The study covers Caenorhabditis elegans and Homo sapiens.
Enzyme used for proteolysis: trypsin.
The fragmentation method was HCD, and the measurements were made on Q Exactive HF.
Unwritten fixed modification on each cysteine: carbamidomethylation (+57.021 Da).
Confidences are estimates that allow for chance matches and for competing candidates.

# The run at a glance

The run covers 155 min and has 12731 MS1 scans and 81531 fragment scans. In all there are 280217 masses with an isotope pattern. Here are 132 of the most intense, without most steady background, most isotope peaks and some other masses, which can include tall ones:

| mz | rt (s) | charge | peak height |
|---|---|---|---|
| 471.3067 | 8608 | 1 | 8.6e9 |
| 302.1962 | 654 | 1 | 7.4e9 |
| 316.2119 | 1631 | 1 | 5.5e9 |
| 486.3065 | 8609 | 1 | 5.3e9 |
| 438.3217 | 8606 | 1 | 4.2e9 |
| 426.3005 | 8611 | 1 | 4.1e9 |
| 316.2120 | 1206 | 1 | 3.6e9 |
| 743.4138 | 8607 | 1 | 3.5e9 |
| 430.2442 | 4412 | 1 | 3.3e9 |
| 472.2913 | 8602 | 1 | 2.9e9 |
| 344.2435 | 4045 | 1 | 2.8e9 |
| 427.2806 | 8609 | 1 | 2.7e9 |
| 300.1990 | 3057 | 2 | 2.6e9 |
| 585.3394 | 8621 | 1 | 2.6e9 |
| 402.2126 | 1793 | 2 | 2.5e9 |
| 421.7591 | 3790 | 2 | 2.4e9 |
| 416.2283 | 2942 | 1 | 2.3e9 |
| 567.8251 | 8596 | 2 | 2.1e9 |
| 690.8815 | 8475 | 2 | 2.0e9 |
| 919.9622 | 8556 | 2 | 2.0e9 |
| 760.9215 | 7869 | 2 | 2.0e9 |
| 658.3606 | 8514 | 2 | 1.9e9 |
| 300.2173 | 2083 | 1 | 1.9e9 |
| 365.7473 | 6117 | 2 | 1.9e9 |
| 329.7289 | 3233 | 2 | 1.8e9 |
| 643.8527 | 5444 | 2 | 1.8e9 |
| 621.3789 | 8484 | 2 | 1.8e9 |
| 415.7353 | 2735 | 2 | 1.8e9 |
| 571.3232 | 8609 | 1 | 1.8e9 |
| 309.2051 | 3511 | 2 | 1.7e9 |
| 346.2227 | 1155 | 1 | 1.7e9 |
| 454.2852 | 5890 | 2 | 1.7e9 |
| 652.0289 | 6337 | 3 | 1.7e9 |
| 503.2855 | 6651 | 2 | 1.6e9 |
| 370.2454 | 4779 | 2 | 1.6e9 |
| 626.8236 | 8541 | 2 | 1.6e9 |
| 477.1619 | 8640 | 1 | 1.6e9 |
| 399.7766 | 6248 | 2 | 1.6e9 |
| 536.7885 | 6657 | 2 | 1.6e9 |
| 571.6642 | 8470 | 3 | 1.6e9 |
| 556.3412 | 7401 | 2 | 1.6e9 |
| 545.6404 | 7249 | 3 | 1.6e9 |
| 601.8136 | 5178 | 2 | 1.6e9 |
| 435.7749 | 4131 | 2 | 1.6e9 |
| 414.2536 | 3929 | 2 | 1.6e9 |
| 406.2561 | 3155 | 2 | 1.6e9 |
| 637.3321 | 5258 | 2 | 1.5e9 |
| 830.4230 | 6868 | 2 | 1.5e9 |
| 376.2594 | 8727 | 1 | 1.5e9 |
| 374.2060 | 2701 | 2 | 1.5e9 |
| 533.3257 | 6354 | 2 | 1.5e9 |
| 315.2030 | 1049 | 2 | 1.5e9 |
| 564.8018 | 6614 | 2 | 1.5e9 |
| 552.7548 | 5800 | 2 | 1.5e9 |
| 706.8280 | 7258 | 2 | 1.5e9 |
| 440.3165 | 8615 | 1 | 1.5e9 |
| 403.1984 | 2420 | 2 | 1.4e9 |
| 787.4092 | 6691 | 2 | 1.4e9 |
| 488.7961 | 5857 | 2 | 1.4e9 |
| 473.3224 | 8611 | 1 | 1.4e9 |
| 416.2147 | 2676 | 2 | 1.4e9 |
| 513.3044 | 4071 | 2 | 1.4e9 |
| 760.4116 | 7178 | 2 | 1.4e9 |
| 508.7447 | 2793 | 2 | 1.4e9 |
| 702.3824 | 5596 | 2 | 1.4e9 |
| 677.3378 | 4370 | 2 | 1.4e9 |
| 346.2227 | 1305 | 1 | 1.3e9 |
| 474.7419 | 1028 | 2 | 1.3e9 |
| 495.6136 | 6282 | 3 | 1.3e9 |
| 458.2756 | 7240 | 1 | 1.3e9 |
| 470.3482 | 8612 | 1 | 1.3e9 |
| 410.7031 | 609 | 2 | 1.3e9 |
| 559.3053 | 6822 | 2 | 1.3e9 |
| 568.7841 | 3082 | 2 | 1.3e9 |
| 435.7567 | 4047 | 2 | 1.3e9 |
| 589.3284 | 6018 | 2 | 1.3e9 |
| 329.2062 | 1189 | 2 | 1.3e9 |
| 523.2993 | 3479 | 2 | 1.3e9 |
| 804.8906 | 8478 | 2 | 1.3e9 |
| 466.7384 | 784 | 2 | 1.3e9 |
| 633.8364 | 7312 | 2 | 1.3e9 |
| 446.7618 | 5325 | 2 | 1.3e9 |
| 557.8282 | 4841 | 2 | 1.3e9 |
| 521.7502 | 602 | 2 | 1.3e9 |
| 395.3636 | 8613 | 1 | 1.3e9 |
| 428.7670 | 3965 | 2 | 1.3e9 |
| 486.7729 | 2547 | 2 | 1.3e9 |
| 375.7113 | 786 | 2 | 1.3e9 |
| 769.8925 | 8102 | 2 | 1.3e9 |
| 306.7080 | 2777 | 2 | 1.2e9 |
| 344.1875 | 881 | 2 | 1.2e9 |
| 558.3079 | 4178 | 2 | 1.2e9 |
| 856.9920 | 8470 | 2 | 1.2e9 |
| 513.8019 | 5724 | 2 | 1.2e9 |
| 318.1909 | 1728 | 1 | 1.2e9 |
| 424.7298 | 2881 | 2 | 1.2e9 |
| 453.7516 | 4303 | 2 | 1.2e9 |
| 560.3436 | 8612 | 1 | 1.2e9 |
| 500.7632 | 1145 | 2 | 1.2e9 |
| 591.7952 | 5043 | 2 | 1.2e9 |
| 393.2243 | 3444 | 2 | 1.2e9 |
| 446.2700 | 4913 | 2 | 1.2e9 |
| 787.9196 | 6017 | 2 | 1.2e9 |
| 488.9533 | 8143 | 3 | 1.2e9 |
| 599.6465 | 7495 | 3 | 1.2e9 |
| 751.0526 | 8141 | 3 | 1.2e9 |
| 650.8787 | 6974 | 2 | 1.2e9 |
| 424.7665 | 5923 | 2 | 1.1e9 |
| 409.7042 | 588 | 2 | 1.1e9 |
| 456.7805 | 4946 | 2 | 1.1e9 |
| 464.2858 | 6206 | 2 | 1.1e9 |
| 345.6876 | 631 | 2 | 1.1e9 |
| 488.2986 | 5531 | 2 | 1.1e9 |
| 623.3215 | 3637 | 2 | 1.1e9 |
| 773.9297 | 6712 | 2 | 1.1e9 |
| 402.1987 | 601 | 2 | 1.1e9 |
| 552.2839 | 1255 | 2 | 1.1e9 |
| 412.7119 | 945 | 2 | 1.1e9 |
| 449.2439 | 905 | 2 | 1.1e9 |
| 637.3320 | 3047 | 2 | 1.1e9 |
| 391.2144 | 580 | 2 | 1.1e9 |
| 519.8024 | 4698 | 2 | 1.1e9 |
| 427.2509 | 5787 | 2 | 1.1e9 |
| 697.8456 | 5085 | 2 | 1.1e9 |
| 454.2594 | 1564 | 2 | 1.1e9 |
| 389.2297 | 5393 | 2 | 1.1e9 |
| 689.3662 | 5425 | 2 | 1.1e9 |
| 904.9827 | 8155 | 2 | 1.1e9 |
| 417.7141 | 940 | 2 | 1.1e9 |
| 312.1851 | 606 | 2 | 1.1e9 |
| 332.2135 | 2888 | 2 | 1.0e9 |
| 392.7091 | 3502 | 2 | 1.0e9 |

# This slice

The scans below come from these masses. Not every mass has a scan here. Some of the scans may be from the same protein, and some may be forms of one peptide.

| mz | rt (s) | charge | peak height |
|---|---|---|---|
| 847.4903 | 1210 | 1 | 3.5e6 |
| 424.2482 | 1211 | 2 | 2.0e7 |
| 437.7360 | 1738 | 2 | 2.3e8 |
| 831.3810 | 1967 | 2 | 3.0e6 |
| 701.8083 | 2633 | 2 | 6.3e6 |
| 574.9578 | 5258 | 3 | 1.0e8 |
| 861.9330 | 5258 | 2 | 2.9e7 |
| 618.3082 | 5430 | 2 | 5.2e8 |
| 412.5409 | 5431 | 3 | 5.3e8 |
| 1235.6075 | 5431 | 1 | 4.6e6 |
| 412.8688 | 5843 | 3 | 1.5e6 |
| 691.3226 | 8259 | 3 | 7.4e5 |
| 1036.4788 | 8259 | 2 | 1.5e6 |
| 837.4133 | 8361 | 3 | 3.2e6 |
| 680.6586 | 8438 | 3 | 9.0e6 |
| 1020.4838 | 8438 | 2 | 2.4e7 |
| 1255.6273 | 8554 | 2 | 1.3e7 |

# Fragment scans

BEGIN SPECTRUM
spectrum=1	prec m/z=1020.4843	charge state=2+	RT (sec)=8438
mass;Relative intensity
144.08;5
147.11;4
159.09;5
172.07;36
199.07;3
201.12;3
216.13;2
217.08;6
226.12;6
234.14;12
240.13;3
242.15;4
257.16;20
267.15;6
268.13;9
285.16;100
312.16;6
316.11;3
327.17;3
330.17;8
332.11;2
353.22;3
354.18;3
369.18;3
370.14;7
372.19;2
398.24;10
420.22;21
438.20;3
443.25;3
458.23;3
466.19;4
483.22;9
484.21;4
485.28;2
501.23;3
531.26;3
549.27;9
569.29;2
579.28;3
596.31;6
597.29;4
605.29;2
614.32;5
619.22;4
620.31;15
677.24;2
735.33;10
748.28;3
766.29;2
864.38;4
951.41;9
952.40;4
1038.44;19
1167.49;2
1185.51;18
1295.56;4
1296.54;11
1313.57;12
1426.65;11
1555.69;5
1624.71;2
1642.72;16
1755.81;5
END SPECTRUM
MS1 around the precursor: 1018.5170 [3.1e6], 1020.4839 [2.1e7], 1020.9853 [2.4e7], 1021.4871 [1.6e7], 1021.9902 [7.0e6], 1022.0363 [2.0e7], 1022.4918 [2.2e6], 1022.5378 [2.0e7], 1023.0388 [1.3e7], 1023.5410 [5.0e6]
Hits: {"NGLISEIQFSSEDAEWSK": 0.99}
Protein: Vitellogenin-5 (vit-5, P06125)
Annotated peaks:
144.08  a2
147.11  y1
159.09  imm. W
172.07  b2
199.07  int(SE-H2O)
201.12  int(IS)
216.13  y2-H2O
217.08  int(SE)
234.14  y2
242.15  int(IQ)
257.16  a3
267.15  b3-H2O
268.13  b3-NH3
285.16  b3
312.16  int(ISE-H2O)
316.11  int(EDA)
330.17  int(ISE)
332.11  int(SED)
398.24  b4
420.22  y3
443.25  int(LISE)
458.23  int(SEIQ)
485.28  b5
531.26  y4-H2O
549.27  y4
596.31  b6-H2O
597.29  b6-NH3
614.32  b6
620.31  y5
735.33  y6
864.38  y7
951.41  y8
1038.44  y9
1167.49  y10-H2O
1185.51  y10
1295.56  y11-H2O
1296.54  y11-NH3
1313.57  y11
1426.65  y12
1555.69  y13
1624.71  y14-H2O
1642.72  y14
1755.81  y15

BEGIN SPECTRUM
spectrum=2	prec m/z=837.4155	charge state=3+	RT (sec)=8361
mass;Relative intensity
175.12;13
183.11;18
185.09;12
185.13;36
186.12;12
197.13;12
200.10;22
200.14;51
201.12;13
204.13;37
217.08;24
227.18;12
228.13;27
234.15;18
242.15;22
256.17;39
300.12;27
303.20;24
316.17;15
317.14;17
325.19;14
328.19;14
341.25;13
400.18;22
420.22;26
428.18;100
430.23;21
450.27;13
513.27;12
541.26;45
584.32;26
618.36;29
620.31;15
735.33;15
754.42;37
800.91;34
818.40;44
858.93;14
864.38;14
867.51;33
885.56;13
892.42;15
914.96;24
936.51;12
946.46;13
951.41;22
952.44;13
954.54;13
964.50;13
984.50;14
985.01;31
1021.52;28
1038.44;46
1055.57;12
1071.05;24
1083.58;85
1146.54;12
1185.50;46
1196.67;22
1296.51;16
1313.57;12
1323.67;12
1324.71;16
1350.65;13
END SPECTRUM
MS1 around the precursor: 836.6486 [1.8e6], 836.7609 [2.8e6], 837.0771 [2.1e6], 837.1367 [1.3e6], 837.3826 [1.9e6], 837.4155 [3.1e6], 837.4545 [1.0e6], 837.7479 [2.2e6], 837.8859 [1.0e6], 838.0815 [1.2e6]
Hits: {"AQIRN[Deamidated]GLISEIQFSSEDAEWSK with an M+1 precursor": 0.90}
Protein: Vitellogenin-5 (vit-5, P06125)
Annotated peaks:
200.10  b2
234.15  y2
420.22  y3
584.32  b5
620.31  y5
735.33  y6
754.42  b7
864.38  y7
867.51  b8
951.41  y8
954.54  b9
1038.44  y9
1083.58  b10
1185.50  y10
1196.67  b11
1313.57  y11

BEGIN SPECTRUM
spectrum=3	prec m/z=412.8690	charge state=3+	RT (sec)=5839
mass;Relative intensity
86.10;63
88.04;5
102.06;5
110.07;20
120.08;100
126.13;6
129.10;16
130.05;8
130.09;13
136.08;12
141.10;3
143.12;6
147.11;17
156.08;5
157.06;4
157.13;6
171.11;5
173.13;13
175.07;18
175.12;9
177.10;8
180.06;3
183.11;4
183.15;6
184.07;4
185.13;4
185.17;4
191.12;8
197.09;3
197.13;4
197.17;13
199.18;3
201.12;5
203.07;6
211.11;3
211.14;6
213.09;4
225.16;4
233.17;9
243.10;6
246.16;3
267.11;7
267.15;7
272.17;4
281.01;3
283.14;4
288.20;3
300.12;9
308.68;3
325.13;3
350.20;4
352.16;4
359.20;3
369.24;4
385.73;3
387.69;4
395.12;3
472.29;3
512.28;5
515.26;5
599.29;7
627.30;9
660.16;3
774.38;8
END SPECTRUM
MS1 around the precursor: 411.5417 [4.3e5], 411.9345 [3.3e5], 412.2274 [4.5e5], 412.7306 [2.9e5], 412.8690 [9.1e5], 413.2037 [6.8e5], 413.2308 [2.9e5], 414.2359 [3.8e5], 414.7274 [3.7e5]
Hits: {"DSLFFN[Deamidated]VHEK": 0.60}
Protein: Vitellogenin-5 (vit-5, P06125) (or a close relative), if the peptide is right
Annotated peaks:
86.10  imm. L/I
88.04  a1
102.06  imm. E
110.07  imm. H
120.08  imm. F
129.10  y1-H2O
130.09  y1-NH3
147.11  y1
173.13  int(SL-CO)
175.07  a2
183.11  int(SL-H2O)
201.12  int(SL)
203.07  b2
267.11  int(HE)
352.16  int(N[Deamidated]VH)
387.69  y6++
512.28  y4
627.30  y5
774.38  y6

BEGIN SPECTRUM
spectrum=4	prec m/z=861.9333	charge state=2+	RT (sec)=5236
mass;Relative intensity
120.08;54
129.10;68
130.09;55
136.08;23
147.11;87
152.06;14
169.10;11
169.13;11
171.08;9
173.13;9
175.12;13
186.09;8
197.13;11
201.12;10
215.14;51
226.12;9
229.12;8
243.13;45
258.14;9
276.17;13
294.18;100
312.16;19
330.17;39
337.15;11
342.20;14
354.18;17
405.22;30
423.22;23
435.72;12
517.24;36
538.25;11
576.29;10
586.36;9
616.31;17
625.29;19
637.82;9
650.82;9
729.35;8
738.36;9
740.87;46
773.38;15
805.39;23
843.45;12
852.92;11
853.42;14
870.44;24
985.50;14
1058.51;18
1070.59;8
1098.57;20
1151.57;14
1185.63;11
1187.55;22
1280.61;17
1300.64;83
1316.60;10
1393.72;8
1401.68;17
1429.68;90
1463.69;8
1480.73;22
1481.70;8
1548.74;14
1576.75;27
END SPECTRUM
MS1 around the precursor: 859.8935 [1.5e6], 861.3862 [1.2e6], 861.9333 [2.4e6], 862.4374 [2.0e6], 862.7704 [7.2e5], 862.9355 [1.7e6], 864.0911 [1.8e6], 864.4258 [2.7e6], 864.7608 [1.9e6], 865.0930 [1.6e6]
Hits: {"IESLEQRELSDEFK": 0.99}
Protein: Vitellogenin-5 (vit-5, P06125)
Annotated peaks:
120.08  imm. F
129.10  y1-H2O
130.09  y1-NH3
147.11  y1
173.13  int(SL-CO)
201.12  int(SL)
215.14  a2
243.13  b2
276.17  y2-H2O
294.18  y2
312.16  b3-H2O
330.17  b3
405.22  y3-H2O
423.22  y3
538.25  y4
576.29  y9++
625.29  y5
650.82  b11++
738.36  y6
740.87  y12++
805.39  y13++
852.92  prec-H2O++
853.42  prec-NH3++
985.50  b8
1070.59  a9
1098.57  b9
1151.57  y9
1280.61  y10
1300.64  b11
1393.72  y11
1429.68  b12
1463.69  y12-NH3
1480.73  y12
1576.75  b13

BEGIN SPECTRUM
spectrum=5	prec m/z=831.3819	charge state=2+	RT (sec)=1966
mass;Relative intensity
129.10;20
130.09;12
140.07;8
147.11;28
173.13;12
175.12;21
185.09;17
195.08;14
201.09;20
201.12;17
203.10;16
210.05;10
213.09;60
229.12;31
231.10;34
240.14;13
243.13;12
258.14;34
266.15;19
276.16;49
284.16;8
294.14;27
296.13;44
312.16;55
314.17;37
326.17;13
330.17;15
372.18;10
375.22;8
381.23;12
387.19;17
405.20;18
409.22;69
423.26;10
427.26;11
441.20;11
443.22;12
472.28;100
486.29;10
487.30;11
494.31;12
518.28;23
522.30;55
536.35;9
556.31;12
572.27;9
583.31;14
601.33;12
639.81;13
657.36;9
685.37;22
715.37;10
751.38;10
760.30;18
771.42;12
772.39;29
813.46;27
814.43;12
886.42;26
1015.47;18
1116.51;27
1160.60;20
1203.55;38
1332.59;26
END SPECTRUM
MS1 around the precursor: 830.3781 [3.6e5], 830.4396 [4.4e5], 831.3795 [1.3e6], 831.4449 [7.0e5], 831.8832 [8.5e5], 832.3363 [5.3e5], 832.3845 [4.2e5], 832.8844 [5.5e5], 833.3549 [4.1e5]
Hits: {"ETVESTENGNEPVEK": 0.99}
Protein: SURF6 homolog gldi-11 (gldi-11, Q23525)
Annotated peaks:
129.10  y1-H2O
130.09  y1-NH3
147.11  y1
173.13  int(TV-CO)
201.12  int(TV)
203.10  a2
213.09  b2-H2O
229.12  int(VE)
231.10  b2
258.14  y2-H2O
276.16  y2
312.16  b3-H2O
326.17  int(EPV)
330.17  b3
375.22  y3
441.20  b4-H2O
472.28  y4
583.31  y5-H2O
601.33  y5
715.37  y6
772.39  y7
886.42  y8
1015.47  y9
1116.51  y10
1203.55  y11
1332.59  y12

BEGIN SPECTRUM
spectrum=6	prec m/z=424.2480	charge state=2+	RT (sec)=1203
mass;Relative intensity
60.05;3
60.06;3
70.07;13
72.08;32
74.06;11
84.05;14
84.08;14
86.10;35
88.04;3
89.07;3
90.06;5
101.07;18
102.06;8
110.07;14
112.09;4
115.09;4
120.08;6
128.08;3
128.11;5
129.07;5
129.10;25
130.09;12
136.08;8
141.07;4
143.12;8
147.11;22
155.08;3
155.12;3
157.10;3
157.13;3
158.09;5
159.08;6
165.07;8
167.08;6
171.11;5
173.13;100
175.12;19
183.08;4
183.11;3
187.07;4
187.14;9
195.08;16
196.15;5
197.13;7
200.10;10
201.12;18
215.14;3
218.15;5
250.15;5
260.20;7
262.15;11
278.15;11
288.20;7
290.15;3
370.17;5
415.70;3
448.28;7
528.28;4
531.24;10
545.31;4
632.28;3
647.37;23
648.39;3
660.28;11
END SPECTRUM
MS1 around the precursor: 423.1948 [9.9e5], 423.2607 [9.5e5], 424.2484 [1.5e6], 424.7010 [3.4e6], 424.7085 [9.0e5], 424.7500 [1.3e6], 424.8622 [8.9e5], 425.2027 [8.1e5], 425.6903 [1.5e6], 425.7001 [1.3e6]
Hits: {"TVAQSTLK": 0.95}
Protein: SURF6 homolog gldi-11 (gldi-11, Q23525)
Annotated peaks:
60.05  imm. S
72.08  imm. V
74.06  a1
84.05  imm. Q-NH3
84.08  imm. K-NH3
86.10  imm. L/I
101.07  imm. Q
129.10  y1-H2O
130.09  y1-NH3
143.12  int(VA-CO)
147.11  y1
171.11  int(VA)
173.13  a2
183.11  b2-H2O
187.14  int(TL-CO)
197.13  int(TL-H2O)
200.10  int(AQ)
201.12  b2
215.14  int(TL)
260.20  y2
448.28  y4
647.37  y6

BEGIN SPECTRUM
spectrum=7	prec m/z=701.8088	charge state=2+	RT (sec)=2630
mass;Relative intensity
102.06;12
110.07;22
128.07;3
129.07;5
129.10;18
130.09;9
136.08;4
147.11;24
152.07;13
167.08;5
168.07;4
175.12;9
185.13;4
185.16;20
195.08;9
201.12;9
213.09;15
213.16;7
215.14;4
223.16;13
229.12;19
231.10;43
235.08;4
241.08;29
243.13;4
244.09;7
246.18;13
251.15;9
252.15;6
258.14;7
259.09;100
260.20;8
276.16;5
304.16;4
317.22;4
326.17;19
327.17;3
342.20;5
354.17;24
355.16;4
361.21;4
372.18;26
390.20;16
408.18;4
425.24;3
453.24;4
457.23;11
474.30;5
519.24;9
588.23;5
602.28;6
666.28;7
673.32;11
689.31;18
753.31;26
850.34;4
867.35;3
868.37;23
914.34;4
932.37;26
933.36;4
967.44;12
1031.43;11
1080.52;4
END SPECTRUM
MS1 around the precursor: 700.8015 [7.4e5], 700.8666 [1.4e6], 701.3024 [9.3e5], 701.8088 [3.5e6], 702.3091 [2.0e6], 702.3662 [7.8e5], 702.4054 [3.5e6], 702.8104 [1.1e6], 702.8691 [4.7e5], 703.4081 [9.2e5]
Hits: {"EEIVYSM[Dioxidation]ENEK": 0.85}
Protein: Vitellogenin-5 (vit-5, P06125) (or a close relative)
Annotated peaks:
102.06  a1
129.10  y1-H2O
130.09  y1-NH3
136.08  imm. Y
147.11  y1
185.16  int(IV-CO)
213.16  int(IV)
231.10  a2
241.08  b2-H2O
244.09  int(EN)
258.14  y2-H2O
259.09  b2
276.16  y2
342.20  int(EIV)
354.17  b3-H2O
372.18  b3
390.20  y3
453.24  b4-H2O
519.24  y4
932.37  y7
1031.43  y8

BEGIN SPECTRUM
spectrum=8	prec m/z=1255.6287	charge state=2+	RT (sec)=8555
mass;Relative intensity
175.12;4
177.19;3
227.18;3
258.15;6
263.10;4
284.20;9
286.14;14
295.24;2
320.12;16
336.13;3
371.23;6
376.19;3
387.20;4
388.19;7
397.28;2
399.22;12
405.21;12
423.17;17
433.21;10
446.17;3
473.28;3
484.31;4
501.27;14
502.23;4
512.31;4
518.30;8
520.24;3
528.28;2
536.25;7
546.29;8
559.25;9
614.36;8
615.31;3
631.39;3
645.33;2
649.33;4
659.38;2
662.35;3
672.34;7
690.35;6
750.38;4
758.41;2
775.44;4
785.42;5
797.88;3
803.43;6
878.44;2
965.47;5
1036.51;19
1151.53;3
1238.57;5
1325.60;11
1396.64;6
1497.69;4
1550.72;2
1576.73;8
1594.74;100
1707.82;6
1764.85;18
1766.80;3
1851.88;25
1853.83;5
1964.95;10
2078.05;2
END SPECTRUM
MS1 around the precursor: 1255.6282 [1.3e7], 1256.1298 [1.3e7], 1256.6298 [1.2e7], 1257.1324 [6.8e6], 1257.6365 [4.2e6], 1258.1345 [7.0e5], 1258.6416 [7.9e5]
Hits: unknown

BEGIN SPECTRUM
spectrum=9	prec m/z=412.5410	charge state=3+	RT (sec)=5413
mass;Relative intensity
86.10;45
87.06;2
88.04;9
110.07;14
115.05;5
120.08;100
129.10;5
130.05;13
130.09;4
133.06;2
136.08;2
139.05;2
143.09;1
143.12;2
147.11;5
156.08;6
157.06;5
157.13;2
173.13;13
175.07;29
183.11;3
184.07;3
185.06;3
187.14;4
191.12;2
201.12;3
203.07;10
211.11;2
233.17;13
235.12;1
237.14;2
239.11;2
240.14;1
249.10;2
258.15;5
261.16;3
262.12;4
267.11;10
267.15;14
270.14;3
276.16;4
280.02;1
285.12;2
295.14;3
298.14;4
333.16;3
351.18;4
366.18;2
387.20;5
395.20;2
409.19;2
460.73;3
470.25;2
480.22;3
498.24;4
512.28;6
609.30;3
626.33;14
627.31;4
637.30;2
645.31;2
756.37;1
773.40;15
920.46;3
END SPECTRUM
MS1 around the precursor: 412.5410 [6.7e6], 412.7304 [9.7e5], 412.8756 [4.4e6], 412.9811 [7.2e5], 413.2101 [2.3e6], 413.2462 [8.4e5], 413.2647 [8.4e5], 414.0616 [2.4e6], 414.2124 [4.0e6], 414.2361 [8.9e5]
Hits: {"DSLFFNVHEK": 0.99}
Protein: Vitellogenin-5 (vit-5, P06125) (or a close relative)
Annotated peaks:
86.10  imm. L/I
87.06  imm. N
88.04  a1
110.07  imm. H
120.08  imm. F
129.10  y1-H2O
130.09  y1-NH3
147.11  y1
173.13  int(SL-CO)
175.07  a2
183.11  int(SL-H2O)
185.06  b2-H2O
201.12  int(SL)
203.07  b2
233.17  int(LF-CO)
237.14  int(VH)
239.11  int(HE-CO)
249.10  int(HE-H2O)
258.15  y2-H2O
261.16  int(LF)
262.12  int(FN)
267.11  int(HE)
267.15  int(FF-CO)
276.16  y2
295.14  int(FF)
298.14  b3-H2O
351.18  int(NVH)
366.18  int(VHE)
387.20  y6++
395.20  y3-H2O
409.19  int(FFN)
460.73  y7++
480.22  int(NVHE)
498.24  int(FNVH)
512.28  y4
609.30  y5-NH3
626.33  y5
756.37  y6-NH3
773.40  y6
920.46  y7

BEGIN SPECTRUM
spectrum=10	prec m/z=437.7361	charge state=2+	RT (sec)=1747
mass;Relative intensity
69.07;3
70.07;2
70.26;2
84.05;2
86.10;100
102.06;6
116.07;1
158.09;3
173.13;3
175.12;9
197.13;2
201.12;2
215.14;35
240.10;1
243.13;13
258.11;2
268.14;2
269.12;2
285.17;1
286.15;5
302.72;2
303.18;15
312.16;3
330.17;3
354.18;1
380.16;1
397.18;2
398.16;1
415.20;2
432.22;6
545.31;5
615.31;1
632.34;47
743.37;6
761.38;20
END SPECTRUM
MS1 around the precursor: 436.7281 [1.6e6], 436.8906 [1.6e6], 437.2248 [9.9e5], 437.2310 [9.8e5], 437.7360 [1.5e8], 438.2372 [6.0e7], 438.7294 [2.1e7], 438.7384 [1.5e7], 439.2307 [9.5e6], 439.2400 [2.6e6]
Compared with scan 4, this peptide measures about 848.39 Da lighter. Recurring here: scan 4's b2 and b3. Shifted by that mass: that scan's y9 to 303.18 (y2 here), y10 to 432.22 (y3 here), y12 to 632.34 (y5 here).
Hits: {"IESLEQR": 0.70, "LESLEQR": 0.20}
The I/L forms fit the peaks equally well.
Protein: Vitellogenin-5 (vit-5, P06125) (or a close relative)
Annotated peaks (top candidate):
84.05  imm. E-H2O
86.10  imm. L/I
102.06  imm. E
158.09  y1-NH3
173.13  int(SL-CO)
175.12  y1
201.12  int(SL)
215.14  a2
240.10  int(EQ-H2O)
243.13  b2
258.11  int(EQ)
285.17  y2-H2O
286.15  y2-NH3
303.18  y2
312.16  b3-H2O
330.17  b3
415.20  y3-NH3
432.22  y3
545.31  y4
615.31  y5-NH3
632.34  y5
743.37  y6-H2O
761.38  y6

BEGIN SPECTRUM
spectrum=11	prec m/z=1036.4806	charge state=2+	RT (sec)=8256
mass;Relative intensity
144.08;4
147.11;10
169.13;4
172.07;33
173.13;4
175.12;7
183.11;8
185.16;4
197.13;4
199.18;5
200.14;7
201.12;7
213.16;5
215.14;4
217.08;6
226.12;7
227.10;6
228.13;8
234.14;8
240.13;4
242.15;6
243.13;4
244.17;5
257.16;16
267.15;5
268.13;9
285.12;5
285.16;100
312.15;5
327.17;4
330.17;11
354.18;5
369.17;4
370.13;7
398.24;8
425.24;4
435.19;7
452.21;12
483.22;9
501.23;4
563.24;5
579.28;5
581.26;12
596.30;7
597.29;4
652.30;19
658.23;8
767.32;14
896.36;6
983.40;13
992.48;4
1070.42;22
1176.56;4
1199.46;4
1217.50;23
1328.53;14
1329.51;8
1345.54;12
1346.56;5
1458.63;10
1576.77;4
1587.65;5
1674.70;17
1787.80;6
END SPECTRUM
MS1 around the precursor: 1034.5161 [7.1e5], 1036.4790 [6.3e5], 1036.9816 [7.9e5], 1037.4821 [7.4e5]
Relative to scan 1, the neutral mass is about 31.99 Da heavier. Shared peaks include scan 1's b2, b3, b4, y1 and y2. Moved by the same mass: that scan's y3 to 452.21, y4 to 581.26, y5 to 652.30, y6 to 767.32, y7 to 896.36.
Hits: {"NGLISEIQFSSEDAEW[Dioxidation]SK": 0.90}
Protein: Vitellogenin-5 (vit-5, P06125)
Annotated peaks:
144.08  a2
147.11  y1
172.07  b2
173.13  int(IS-CO)
183.11  int(IS-H2O)
201.12  int(IS)
215.14  int(EI-CO)
217.08  int(SE)
234.14  y2
242.15  int(IQ)
243.13  int(EI)
257.16  a3
267.15  b3-H2O
268.13  b3-NH3
285.16  b3
312.15  int(ISE-H2O)
330.17  int(ISE)
398.24  b4
435.19  y3-NH3
452.21  y3
563.24  y4-H2O
581.26  y4
596.30  b6-H2O
597.29  b6-NH3
652.30  y5
767.32  y6
896.36  y7
983.40  y8
1070.42  y9
1199.46  y10-H2O
1217.50  y10
1328.53  y11-NH3
1345.54  y11
1458.63  y12
1587.65  y13
1674.70  y14
1787.80  y15

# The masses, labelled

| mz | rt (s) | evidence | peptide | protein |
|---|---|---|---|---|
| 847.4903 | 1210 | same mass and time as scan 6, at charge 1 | TVAQSTLK | gldi-11 |
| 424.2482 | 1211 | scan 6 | TVAQSTLK | gldi-11 |
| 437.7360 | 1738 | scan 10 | IESLEQR (I or L uncertain) | vit-5 (or a close relative) |
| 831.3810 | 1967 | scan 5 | ETVESTENGNEPVEK | gldi-11 |
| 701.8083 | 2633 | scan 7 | EEIVYSM[Dioxidation]ENEK | vit-5 (or a close relative) |
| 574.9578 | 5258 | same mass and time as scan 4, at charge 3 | IESLEQRELSDEFK | vit-5 |
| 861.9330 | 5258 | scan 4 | IESLEQRELSDEFK | vit-5 |
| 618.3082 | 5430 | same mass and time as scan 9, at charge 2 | DSLFFNVHEK | vit-5 (or a close relative) |
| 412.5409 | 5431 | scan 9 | DSLFFNVHEK | vit-5 (or a close relative) |
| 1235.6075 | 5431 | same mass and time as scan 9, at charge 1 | DSLFFNVHEK | vit-5 (or a close relative) |
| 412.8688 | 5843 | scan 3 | DSLFFN[Deamidated]VHEK (uncertain) | vit-5 (or a close relative), if the peptide is right |
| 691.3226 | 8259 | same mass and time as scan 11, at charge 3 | NGLISEIQFSSEDAEW[Dioxidation]SK | vit-5 |
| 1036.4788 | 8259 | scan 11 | NGLISEIQFSSEDAEW[Dioxidation]SK | vit-5 |
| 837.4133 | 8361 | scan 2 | AQIRN[Deamidated]GLISEIQFSSEDAEWSK with an M+1 precursor | vit-5 |
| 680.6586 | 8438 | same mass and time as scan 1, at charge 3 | NGLISEIQFSSEDAEWSK | vit-5 |
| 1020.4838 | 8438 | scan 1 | NGLISEIQFSSEDAEWSK | vit-5 |
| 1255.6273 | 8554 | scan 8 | unknown | - |

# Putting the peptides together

- Scans 1, 2, 4, 7, 9, 10 and 11: 6 peptides of Vitellogenin-5 (vit-5, P06125). These scans cover residues 91-104, 113-134, 167-176 and 294-304 of its 1603 residues. 3 of the peptides could also come from a close relative. Scan 3 may belong here too.
- Scans 5 and 6: 2 peptides of SURF6 homolog gldi-11 (gldi-11, Q23525). These scans cover residues 202-209 and 303-317 of its 472 residues.